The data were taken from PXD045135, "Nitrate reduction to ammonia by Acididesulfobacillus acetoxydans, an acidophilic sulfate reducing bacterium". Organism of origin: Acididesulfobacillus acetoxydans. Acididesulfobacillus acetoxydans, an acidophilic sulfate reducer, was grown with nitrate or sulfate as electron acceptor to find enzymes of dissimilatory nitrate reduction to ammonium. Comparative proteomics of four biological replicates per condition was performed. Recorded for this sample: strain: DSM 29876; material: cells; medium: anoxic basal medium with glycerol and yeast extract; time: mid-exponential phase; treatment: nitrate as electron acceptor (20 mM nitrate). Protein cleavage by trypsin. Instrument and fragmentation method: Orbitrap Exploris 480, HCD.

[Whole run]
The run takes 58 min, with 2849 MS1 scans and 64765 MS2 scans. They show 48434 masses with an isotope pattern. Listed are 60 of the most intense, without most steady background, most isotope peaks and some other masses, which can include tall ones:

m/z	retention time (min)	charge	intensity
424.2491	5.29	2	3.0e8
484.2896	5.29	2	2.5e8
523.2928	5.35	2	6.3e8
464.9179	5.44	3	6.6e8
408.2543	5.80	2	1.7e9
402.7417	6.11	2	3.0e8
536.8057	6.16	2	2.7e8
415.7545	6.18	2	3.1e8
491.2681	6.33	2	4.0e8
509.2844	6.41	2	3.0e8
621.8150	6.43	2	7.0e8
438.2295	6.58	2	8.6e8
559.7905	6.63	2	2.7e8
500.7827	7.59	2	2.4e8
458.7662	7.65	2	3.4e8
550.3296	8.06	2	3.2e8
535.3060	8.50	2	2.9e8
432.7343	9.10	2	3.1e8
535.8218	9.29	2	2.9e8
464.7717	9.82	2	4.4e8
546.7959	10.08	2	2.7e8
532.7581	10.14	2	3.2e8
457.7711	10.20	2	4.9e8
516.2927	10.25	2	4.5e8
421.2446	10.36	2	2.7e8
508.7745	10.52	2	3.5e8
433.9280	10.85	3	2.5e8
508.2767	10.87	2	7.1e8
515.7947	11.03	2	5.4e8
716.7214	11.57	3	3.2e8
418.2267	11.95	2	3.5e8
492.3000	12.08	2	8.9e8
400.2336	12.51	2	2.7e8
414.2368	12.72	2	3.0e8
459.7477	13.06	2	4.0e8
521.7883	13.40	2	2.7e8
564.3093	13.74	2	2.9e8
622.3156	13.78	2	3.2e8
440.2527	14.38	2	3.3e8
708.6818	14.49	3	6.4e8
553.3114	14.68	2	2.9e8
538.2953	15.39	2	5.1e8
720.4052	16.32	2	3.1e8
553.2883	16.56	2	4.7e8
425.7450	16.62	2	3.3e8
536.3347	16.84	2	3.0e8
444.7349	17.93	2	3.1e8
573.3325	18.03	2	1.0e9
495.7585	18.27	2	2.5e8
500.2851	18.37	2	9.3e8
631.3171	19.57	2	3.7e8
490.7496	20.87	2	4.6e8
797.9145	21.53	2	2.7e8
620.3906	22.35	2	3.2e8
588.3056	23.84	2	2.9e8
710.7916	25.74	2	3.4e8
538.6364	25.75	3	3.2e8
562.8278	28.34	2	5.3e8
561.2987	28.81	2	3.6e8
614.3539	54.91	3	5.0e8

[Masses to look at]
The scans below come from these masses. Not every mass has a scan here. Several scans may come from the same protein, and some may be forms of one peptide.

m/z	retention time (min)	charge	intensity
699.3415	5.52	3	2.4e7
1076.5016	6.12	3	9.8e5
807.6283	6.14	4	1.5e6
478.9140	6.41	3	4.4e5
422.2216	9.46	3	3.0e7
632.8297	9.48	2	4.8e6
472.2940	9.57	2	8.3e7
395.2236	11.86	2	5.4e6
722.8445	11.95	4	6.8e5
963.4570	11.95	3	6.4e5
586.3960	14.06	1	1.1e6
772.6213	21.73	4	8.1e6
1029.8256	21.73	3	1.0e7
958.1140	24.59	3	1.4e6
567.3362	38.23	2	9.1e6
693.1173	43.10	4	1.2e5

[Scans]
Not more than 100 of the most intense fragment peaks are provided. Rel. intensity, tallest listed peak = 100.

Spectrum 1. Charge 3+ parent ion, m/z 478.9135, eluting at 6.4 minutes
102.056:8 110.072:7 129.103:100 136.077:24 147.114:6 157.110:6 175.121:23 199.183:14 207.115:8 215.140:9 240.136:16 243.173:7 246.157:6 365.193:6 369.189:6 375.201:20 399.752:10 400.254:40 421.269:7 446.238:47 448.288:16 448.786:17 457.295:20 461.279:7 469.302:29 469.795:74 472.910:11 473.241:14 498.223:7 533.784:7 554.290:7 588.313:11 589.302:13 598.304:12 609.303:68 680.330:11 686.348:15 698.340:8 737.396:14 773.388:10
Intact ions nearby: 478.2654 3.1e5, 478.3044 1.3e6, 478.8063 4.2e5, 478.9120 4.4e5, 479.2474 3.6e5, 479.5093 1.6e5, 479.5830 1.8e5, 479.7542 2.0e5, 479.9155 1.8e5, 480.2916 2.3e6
Peak identities: 175.121 (y1+); 375.201 (y3+); 446.238 (y4+); 609.303 (y5+); 737.396 (y6+); 533.784 (y9++); 598.304 (y10++); 240.136 (b2+); 498.223 (b4+); 698.340 (b6+); 157.110 (y1-H2O+); 589.302 (y10-H2O++); 680.330 (b6-H2O+); 472.910 (precursor-H2O+++); 473.241 (precursor-NH3+++); 102.056 (immonium E); 136.077 (immonium Y)
Peptide call: [Glu->pyro-Glu]-EKEETVKYAAER (about even, 55%); other (about even, 45%)

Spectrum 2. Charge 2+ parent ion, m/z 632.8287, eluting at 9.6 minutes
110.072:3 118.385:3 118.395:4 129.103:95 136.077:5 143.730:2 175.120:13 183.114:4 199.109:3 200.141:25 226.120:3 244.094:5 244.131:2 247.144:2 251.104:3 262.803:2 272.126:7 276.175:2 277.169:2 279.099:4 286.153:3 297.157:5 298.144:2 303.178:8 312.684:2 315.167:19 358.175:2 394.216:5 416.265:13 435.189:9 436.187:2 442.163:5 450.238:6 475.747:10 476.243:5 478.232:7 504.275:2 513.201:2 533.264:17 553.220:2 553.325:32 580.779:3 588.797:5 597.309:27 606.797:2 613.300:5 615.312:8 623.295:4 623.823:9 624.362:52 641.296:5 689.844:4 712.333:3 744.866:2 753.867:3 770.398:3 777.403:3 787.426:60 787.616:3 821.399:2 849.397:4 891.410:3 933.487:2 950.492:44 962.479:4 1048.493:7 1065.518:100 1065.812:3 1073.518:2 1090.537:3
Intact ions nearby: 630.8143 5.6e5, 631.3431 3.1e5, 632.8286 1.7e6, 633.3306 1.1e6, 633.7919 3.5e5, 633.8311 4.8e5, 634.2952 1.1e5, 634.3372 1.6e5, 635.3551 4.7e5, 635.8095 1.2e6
Peak identities: 175.120 (y1+); 303.178 (y2+); 416.265 (y3+); 553.325 (y4+); 624.362 (y5+); 312.684 (y5++); 787.426 (y6+); 394.216 (y6++); 950.492 (y7+); 475.747 (y7++); 1065.518 (y8+); 533.264 (y8++); 597.309 (y9++); 200.141 (b2+); 315.167 (b3+); 478.232 (b4+); 641.296 (b5+); 712.333 (b6+); 849.397 (b7+); 962.479 (b8+); 1090.537 (b9+); 286.153 (y2-NH3+); 770.398 (y6-NH3+); 1048.493 (y8-NH3+); 588.797 (y9-NH3++); 183.114 (b2-NH3+); 297.157 (b3-H2O+); 298.144 (b3-NH3+); 1073.518 (b9-NH3+); 450.238 (a4+); 613.300 (a5+); 821.399 (a7+); 623.823 (precursor-H2O++); 244.131 (int(KD)); 251.104 (int(DY-CO)); 279.099 (int(DY)); 442.163 (int(DYY)); 513.201 (int(DYYA)); 110.072 (immonium H); 136.077 (immonium Y)
Peptide call: AKDYYAHLQR (almost certain, 99%)

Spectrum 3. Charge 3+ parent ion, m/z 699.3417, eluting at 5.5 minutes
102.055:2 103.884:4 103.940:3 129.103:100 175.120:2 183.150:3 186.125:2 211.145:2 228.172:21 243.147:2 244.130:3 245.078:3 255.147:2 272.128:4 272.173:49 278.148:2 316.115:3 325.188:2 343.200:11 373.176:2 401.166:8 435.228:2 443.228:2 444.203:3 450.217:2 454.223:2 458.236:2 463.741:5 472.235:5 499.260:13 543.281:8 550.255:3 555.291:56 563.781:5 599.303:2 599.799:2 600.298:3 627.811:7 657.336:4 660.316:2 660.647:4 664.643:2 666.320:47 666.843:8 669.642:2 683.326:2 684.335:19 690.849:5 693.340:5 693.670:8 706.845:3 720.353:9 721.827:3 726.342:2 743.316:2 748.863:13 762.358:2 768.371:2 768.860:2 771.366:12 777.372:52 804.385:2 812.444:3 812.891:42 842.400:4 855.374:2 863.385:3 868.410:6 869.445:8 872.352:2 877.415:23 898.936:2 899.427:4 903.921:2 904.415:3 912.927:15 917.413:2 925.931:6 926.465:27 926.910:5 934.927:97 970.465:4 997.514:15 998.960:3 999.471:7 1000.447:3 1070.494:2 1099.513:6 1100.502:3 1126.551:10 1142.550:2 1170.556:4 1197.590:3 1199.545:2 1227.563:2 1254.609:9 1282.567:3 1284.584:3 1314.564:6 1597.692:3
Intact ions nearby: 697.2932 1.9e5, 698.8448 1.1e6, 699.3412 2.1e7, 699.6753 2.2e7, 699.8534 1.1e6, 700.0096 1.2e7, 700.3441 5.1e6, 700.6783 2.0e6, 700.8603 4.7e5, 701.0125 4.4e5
Peak identities: 175.120 (y1+); 272.173 (y2+); 458.236 (y4+); 555.291 (y5+); 278.148 (y5++); 684.335 (y6+); 869.445 (y8+); 435.228 (y8++); 926.465 (y9+); 463.741 (y9++); 997.514 (y10+); 499.260 (y10++); 1126.551 (y11+); 563.781 (y11++); 1197.590 (y12+); 599.303 (y12++); 1254.609 (y13+); 627.811 (y13++); 720.353 (y15++); 748.863 (y16++); 777.372 (y17++); 812.891 (y18++); 877.415 (y19++); 934.927 (y20++); 228.172 (b2+); 343.200 (b3+); 472.235 (b4+); 543.281 (b5+); 600.298 (b6+); 842.400 (b9+); 899.427 (b10+); 450.217 (b10++); 970.465 (b11+); 1099.513 (b12+); 550.255 (b12++); 1170.556 (b13+); 1227.563 (b14+); 1284.584 (b15+); 706.845 (b16++); 771.366 (b17++); 912.927 (b20++); 255.147 (y2-NH3+); 666.320 (y6-H2O+); 683.326 (y14-NH3++); 768.371 (y17-H2O++); 768.860 (y17-NH3++); 804.385 (y18-NH3++); 868.410 (y19-H2O++); 925.931 (y20-H2O++); 211.145 (b2-NH3+); 325.188 (b3-H2O+); 762.358 (b17-H2O++); 903.921 (b20-H2O++); 904.415 (b20-NH3++); 1142.550 (a13+); 693.340 (precursor-H2O+++); 693.670 (precursor-NH3+++); 186.125 (int(GK)); 243.147 (int(GGK)); 244.130 (int(KD)); 245.078 (int(DE)); 316.115 (int(DEA)); 373.176 (int(KDE)); 102.055 (immonium E)
Peptide call: VKDEAGGGQGAEAGGKEPGEPR (almost certain, 99%)

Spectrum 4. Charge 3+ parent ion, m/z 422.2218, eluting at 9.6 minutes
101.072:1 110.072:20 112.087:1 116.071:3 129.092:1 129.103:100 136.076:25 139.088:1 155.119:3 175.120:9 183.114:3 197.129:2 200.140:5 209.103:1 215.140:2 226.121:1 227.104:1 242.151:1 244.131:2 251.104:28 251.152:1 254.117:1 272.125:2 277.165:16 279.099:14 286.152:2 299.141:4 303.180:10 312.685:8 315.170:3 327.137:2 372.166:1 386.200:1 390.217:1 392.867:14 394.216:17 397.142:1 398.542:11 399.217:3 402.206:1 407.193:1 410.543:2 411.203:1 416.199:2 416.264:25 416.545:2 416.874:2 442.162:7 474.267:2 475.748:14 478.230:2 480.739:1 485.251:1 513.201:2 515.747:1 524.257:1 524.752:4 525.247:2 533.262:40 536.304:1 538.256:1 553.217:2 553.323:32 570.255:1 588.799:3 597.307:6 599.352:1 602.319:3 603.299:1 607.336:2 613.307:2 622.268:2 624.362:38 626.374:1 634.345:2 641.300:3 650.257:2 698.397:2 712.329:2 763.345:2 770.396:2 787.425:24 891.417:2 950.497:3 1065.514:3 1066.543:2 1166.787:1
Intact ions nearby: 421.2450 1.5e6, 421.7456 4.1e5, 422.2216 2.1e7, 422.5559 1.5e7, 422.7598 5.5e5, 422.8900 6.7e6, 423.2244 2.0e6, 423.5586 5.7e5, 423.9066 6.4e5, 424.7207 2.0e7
The same neutral mass as scan 2, in a different charge state and at about the same time. Recurring here: scan 2's y5++, y6+, y6++, y7+, y7++, y8+, y8++ and y9++.
Peak identities: 175.120 (y1+); 303.180 (y2+); 416.264 (y3+); 553.323 (y4+); 277.165 (y4++); 624.362 (y5+); 312.685 (y5++); 787.425 (y6+); 394.216 (y6++); 950.497 (y7+); 475.748 (y7++); 1065.514 (y8+); 533.262 (y8++); 597.307 (y9++); 398.542 (y9+++); 200.140 (b2+); 315.170 (b3+); 478.230 (b4+); 641.300 (b5+); 712.329 (b6+); 286.152 (y2-NH3+); 607.336 (y5-NH3+); 770.396 (y6-NH3+); 524.257 (y8-H2O++); 524.752 (y8-NH3++); 588.799 (y9-NH3++); 183.114 (b2-NH3+); 416.199 (b7-H2O++); 416.545 (precursor-NH3+++); 209.103 (int(AH)); 242.151 (int(LQ)); 244.131 (int(KD)); 251.104 (int(DY-CO)); 251.152 (int(HL)); 279.099 (int(DY)); 299.141 (int(YY-CO)); 327.137 (int(YY)); 372.166 (int(YAH)); 407.193 (int(KDY)); 442.162 (int(DYY)); 485.251 (int(YAHL)); 513.201 (int(DYYA)); 570.255 (int(KDYY)); 101.072 (immonium Q); 110.072 (immonium H); 112.087 (immonium R-NH3); 136.076 (immonium Y)
Peptide call: AKDYYAHLQR (almost certain, 99%)

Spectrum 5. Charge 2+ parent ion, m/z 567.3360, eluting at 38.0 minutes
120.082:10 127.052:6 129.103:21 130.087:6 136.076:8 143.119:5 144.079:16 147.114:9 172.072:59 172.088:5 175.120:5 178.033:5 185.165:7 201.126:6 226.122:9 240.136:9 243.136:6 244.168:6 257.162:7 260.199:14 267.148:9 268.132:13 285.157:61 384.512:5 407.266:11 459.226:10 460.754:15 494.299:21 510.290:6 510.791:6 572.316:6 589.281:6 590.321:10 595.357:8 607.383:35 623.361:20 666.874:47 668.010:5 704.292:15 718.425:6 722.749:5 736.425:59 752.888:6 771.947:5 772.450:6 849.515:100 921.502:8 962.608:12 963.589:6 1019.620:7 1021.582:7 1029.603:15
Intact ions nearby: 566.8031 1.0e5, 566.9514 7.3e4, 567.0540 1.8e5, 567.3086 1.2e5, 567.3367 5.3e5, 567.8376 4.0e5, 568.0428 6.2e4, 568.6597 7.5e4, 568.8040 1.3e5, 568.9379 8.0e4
Peak identities: 147.114 (y1+); 260.199 (y2+); 407.266 (y3+); 494.299 (y4+); 607.383 (y5+); 736.425 (y6+); 849.515 (y7+); 962.608 (y8+); 1019.620 (y9+); 172.072 (b2+); 285.157 (b3+); 129.103 (y1-H2O+); 130.087 (y1-NH3+); 718.425 (y6-H2O+); 267.148 (b3-H2O+); 268.132 (b3-NH3+); 144.079 (a2+); 257.162 (a3+); 201.126 (int(LS)); 243.136 (int(LE)); 120.082 (immonium F)
Peptide call: NGLLELSFLK (almost certain, 99%)

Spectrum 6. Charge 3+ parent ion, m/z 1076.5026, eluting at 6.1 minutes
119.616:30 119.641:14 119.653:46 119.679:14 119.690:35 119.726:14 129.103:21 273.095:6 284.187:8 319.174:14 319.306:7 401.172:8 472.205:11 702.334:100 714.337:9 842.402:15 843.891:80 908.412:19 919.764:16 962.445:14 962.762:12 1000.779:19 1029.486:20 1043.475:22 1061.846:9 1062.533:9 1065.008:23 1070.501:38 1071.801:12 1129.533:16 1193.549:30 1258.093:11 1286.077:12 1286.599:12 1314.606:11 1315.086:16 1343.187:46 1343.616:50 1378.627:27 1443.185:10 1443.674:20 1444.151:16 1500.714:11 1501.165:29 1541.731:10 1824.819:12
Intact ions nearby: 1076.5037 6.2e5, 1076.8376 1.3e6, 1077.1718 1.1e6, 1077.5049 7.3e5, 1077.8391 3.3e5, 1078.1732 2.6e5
Against scan 3, the neutral mass is about 1131.48 Da heavier. Shared peaks include that scan's b9+. Moved by the same mass, divided by the ion's charge: scan 3's y5++ to 843.891 (y16++ here), y9++ to 1029.486 (y20++ here), y10++ to 1065.008 (y21++ here), y11++ to 1129.533 (y22++ here), y13++ to 1193.549 (y24++ here).
Peak identities: 319.174 (y3+); 702.334 (y13++); 843.891 (y16++); 908.412 (y17++); 1029.486 (y20++); 1065.008 (y21++); 1129.533 (y22++); 1193.549 (y24++); 1286.077 (y26++); 1314.606 (y27++); 1378.627 (y29++); 1000.779 (y31+++); 1043.475 (y32+++); 714.337 (b8+); 842.402 (b9+); 1541.731 (b17+); 1824.819 (b20+); 1070.501 (precursor-H2O+++)
Peptide call: VKDEAGGGQGAEAGGKEPGEPRQTAEESGESGR (highly likely, 90%)

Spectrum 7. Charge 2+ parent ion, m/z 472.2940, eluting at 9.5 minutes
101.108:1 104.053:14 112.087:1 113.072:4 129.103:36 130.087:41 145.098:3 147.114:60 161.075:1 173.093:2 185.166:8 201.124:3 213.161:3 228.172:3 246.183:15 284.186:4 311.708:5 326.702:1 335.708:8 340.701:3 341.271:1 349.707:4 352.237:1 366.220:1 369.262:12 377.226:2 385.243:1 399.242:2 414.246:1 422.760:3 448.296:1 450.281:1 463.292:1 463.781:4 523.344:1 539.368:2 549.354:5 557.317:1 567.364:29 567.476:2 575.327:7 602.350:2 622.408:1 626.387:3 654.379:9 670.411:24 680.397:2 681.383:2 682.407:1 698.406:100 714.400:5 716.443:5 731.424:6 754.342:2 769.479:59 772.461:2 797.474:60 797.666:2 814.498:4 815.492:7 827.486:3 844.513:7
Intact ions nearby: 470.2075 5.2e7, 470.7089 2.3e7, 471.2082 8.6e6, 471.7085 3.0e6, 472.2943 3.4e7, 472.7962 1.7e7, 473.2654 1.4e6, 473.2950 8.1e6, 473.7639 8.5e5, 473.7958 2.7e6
Peak identities: 147.114 (y1+); 246.183 (y2+); 377.226 (y3+); 575.327 (y5+); 731.424 (y6+); 366.220 (y6++); 844.513 (y7+); 422.760 (y7++); 213.161 (b2+); 369.262 (b3+); 567.364 (b5+); 284.186 (b5++); 698.406 (b6+); 349.707 (b6++); 797.474 (b7+); 399.242 (b7++); 129.103 (y1-H2O+); 130.087 (y1-NH3+); 228.172 (y2-H2O+); 557.317 (y5-H2O+); 714.400 (y6-NH3+); 827.486 (y7-NH3+); 414.246 (y7-NH3++); 352.237 (b3-NH3+); 549.354 (b5-H2O+); 680.397 (b6-H2O+); 681.383 (b6-NH3+); 340.701 (b6-H2O++); 185.166 (a2+); 341.271 (a3+); 539.368 (a5+); 670.411 (a6+); 769.479 (a7+); 463.292 (precursor-H2O++); 463.781 (precursor-NH3++); 101.108 (immonium K); 104.053 (immonium M); 112.087 (immonium R-NH3)
Peptide call: VLRPTMVK (almost certain, 99%)

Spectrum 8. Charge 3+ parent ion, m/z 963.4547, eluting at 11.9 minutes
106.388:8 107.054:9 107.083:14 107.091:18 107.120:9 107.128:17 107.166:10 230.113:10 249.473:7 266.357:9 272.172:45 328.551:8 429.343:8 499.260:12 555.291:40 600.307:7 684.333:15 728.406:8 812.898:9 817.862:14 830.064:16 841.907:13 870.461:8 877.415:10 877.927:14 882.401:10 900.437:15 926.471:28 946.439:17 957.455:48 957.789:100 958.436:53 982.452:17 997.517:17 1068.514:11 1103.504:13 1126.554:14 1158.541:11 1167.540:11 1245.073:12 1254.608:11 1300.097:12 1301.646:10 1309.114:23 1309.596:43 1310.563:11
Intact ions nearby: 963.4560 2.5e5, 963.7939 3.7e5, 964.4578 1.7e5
Compared with scan 3, this peptide measures about 792.34 Da heavier. Shared peaks include that scan's y6+, y9+, y10+, y10++, y11+, y13+, y18++ and y19++. Moved by the same mass, divided by the ion's charge: scan 3's b12++ to 946.439 (b19++ here), b17++ to 1167.540 (b24++ here), b20++ to 1309.114 (b27++ here).
Peak identities: 272.172 (y2+); 555.291 (y5+); 684.333 (y6+); 926.471 (y9+); 997.517 (y10+); 499.260 (y10++); 1126.554 (y11+); 1254.608 (y13+); 812.898 (y18++); 877.415 (y19++); 817.862 (b16++); 946.439 (b19++); 1167.540 (b24++); 1309.114 (b27++); 1158.541 (b24-H2O++); 1300.097 (b27-H2O++); 957.455 (precursor-H2O+++); 957.789 (precursor-NH3+++)
Peptide call: ETGDFSRVKDEAGGGQGAEAGGKEPGEPR (highly likely, 90%)

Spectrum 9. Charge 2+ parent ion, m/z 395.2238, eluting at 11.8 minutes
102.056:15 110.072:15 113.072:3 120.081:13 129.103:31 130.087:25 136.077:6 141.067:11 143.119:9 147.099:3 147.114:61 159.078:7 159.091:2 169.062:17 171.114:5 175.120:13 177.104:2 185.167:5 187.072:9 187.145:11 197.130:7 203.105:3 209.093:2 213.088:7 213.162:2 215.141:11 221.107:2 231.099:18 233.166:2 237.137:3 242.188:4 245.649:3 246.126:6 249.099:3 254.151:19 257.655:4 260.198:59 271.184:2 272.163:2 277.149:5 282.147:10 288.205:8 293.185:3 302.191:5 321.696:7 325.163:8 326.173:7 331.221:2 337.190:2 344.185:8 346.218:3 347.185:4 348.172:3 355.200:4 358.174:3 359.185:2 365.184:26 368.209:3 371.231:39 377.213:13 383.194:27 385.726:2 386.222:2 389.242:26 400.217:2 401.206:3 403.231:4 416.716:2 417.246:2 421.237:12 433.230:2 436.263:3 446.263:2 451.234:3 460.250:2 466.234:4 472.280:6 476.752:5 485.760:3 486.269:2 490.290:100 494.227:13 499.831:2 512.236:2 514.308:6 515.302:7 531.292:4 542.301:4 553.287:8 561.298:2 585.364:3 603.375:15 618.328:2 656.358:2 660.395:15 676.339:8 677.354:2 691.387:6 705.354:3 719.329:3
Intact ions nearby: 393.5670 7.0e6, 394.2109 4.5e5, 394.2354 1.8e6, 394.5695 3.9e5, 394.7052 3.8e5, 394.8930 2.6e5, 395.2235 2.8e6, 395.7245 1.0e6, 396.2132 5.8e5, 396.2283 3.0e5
Peak identities: 147.114 (y1+); 260.198 (y2+); 389.242 (y3+); 490.290 (y4+); 245.649 (y4++); 603.375 (y5+); 302.191 (y5++); 660.395 (y6+); 187.072 (b2+); 401.206 (b4+); 129.103 (y1-H2O+); 130.087 (y1-NH3+); 242.188 (y2-H2O+); 371.231 (y3-H2O+); 472.280 (y4-H2O+); 237.137 (y4-NH3++); 585.364 (y5-H2O+); 293.185 (y5-H2O++); 321.696 (y6-H2O++); 169.062 (b2-H2O+); 282.147 (b3-H2O+); 383.194 (b4-H2O+); 512.236 (b5-H2O+); 102.056 (a1+); 159.078 (a2+); 272.163 (a3+); 386.222 (precursor-H2O++); 143.119 (int(GL-CO)); 171.114 (int(GL)); 187.145 (int(LT-CO)); 197.130 (int(LT-H2O)); 203.105 (int(TE-CO)); 213.088 (int(TE-H2O)); 215.141 (int(LT)); 231.099 (int(TE)); 326.173 (int(LTE-H2O)); 344.185 (int(LTE))
Peptide call: EGLTEIK (almost certain, 99%)
Probably co-isolated: QVHLSGGTDLR, charge 3, m/z 394.88; its peaks: 175.120 (y1+); 288.205 (y2+); 403.231 (y3+); 561.298 (y5+); 618.328 (y6+); 705.354 (y7+)

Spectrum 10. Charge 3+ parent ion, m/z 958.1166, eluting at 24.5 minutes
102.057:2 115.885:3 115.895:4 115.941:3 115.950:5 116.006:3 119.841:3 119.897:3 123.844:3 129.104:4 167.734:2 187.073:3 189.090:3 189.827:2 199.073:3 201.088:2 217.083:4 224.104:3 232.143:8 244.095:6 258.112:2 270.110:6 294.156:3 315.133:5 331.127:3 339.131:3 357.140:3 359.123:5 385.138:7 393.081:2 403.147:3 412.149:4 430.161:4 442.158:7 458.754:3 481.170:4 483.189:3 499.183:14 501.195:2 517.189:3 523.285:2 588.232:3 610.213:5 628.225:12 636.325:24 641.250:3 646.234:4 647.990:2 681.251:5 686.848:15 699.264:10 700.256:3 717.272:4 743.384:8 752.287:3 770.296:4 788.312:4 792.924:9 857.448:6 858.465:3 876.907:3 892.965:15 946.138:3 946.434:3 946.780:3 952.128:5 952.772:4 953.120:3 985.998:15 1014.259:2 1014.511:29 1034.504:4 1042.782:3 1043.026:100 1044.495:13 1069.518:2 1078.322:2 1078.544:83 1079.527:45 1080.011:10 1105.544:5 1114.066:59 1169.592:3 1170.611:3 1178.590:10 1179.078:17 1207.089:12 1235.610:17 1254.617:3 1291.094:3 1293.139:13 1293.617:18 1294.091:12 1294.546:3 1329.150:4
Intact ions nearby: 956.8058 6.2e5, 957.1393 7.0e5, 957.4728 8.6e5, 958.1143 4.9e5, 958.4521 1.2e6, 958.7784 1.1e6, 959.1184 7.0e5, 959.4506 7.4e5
Peak identities: 232.143 (y2+); 458.754 (y8++); 636.325 (y11++); 686.848 (y12++); 743.384 (y13++); 792.924 (y14++); 857.448 (y15++); 892.965 (y16++); 985.998 (y18++); 1014.511 (y19++); 1043.026 (y20++); 1078.544 (y21++); 1114.066 (y22++); 1178.590 (y23++); 1207.089 (y24++); 1235.610 (y25++); 217.083 (b2+); 403.147 (b4+); 517.189 (b6+); 646.234 (b7+); 717.272 (b8+); 788.312 (b9+); 1254.617 (y11-NH3+); 1034.504 (y20-NH3++); 1105.544 (y22-NH3++); 199.073 (b2-H2O+); 270.110 (b3-H2O+); 385.138 (b4-H2O+); 442.158 (b5-H2O+); 499.183 (b6-H2O+); 628.225 (b7-H2O+); 699.264 (b8-H2O+); 770.296 (b9-H2O+); 102.057 (a1+); 189.090 (a2+); 187.073 (int(AD)); 201.088 (int(EA)); 244.095 (int(ADG)); 258.112 (int(EQ)); 315.133 (int(GGEA)); 331.127 (int(SADG)); 359.123 (int(DGGE))
Peptide call: ESADGGEAAGGGEAEVLTPEEQLSRAEGR (almost certain, 99%)

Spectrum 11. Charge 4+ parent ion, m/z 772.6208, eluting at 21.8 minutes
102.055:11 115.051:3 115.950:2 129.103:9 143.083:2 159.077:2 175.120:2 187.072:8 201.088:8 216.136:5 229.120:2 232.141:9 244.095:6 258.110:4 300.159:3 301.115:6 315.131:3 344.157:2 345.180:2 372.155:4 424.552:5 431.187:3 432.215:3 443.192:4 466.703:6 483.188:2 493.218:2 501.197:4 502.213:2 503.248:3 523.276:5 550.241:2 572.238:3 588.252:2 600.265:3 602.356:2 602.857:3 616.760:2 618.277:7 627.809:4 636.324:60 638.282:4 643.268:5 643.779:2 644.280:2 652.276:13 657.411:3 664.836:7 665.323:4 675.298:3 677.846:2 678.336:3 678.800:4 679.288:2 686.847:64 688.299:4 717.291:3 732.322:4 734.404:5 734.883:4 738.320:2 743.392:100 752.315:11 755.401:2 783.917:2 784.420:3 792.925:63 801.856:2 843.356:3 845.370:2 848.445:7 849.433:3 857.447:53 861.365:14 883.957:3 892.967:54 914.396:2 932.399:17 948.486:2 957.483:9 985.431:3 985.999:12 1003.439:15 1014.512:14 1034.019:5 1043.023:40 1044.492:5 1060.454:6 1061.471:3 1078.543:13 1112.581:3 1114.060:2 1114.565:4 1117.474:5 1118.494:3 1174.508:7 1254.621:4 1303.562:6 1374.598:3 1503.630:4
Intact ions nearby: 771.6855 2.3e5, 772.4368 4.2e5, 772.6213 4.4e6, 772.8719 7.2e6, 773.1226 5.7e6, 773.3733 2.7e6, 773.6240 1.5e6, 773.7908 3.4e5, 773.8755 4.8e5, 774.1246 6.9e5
Relative to scan 10, this peptide measures about 215.13 Da heavier. The peaks in common include that scan's y14++, y15++, y16++, y18++, y19++, y20++, y21++ and y22++. Moved by the same mass: scan 10's b2+ to 432.215 (b4+ here), b4+ to 618.277 (b6+ here), b6+ to 732.322 (b8+ here), b7+ to 861.365 (b9+ here), b8+ to 932.399 (b10+ here).
Peak identities: 175.120 (y1+); 232.141 (y2+); 523.276 (y9++); 636.324 (y11++); 424.552 (y11+++); 686.847 (y12++); 743.392 (y13++); 792.925 (y14++); 857.447 (y15++); 892.967 (y16++); 957.483 (y17++); 985.999 (y18++); 1014.512 (y19++); 1043.023 (y20++); 1078.543 (y21++); 1114.060 (y22++); 216.136 (b2+); 345.180 (b3+); 432.215 (b4+); 503.248 (b5+); 618.277 (b6+); 675.298 (b7+); 732.322 (b8+); 861.365 (b9+); 431.187 (b9++); 932.399 (b10+); 466.703 (b10++); 1003.439 (b11+); 1060.454 (b12+); 1117.474 (b13+); 1174.508 (b14+); 1303.562 (b15+); 652.276 (b15++); 1374.598 (b16+); 1503.630 (b17+); 752.315 (b17++); 801.856 (b18++); 344.157 (y3-NH3+); 1254.621 (y11-NH3+); 627.809 (y11-NH3++); 677.846 (y12-H2O++); 678.336 (y12-NH3++); 734.883 (y13-NH3++); 783.917 (y14-H2O++); 784.420 (y14-NH3++); 848.445 (y15-H2O++); 883.957 (y16-H2O++); 948.486 (y17-H2O++); 1034.019 (y20-H2O++); 600.265 (b6-H2O+); 843.356 (b9-H2O+); 914.396 (b10-H2O+); 985.431 (b11-H2O+); 493.218 (b11-H2O++); 550.241 (b13-H2O++); 643.268 (b15-H2O++); 678.800 (b16-H2O++); 679.288 (b16-NH3++); 115.051 (int(GG)); 143.083 (int(AA)); 159.077 (int(SA)); 187.072 (int(AD)); 201.088 (int(EA)); 229.120 (int(EV)); 244.095 (int(ADG)); 258.110 (int(EQ)); 300.159 (int(AEV)); 301.115 (int(ADGG)); 315.131 (int(GGEA)); 102.055 (immonium E); 1114.565 (y22++ M+1)
Peptide call: SKESADGGEAAGGGEAEVLTPEEQLSRAEGR (almost certain, 98%)

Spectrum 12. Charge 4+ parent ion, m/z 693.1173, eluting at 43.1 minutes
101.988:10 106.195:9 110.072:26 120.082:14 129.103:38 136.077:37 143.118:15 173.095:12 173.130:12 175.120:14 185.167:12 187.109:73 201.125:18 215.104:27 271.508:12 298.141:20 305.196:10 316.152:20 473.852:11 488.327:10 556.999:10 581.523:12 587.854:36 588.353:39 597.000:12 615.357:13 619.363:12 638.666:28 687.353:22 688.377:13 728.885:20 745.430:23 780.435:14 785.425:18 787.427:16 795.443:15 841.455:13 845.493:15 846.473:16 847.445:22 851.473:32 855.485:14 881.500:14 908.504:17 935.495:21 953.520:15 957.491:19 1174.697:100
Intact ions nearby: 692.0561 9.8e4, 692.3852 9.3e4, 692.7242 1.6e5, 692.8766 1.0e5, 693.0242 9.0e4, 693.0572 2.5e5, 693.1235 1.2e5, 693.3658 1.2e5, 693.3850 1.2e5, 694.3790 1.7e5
Peak identities: no assignments
Peptide call: no reliable match

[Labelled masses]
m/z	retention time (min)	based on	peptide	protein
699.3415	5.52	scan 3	VKDEAGGGQGAEAGGKEPGEPR	grpE
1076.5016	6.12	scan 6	VKDEAGGGQGAEAGGKEPGEPRQTAEESGESGR	grpE
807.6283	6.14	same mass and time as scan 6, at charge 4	VKDEAGGGQGAEAGGKEPGEPRQTAEESGESGR	grpE
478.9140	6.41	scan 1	[Glu->pyro-Glu]-EKEETVKYAAER (uncertain)	grpE, if the peptide is right
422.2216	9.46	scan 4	AKDYYAHLQR	grpE
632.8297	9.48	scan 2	AKDYYAHLQR	grpE
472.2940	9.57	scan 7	VLRPTMVK	grpE
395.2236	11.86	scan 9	EGLTEIK	grpE
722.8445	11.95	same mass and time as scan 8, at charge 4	ETGDFSRVKDEAGGGQGAEAGGKEPGEPR	grpE
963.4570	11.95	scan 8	ETGDFSRVKDEAGGGQGAEAGGKEPGEPR	grpE
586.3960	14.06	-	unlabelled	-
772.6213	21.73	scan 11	SKESADGGEAAGGGEAEVLTPEEQLSRAEGR	grpE
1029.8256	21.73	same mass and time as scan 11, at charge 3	SKESADGGEAAGGGEAEVLTPEEQLSRAEGR	grpE
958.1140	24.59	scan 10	ESADGGEAAGGGEAEVLTPEEQLSRAEGR	grpE
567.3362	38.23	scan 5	NGLLELSFLK	Hsp20/alpha crystallin family (A0A8S0X6J1)
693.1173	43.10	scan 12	unlabelled	-

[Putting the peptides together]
- Scans 2, 3, 4, 6, 7, 8, 9, 10 and 11: 8 peptides of Protein GrpE (grpE, A0A8S0VVF0). These scans cover residues 32-71, 91-131, 203-209 and 250-257 of its 260 residues. Scan 1 may belong here too.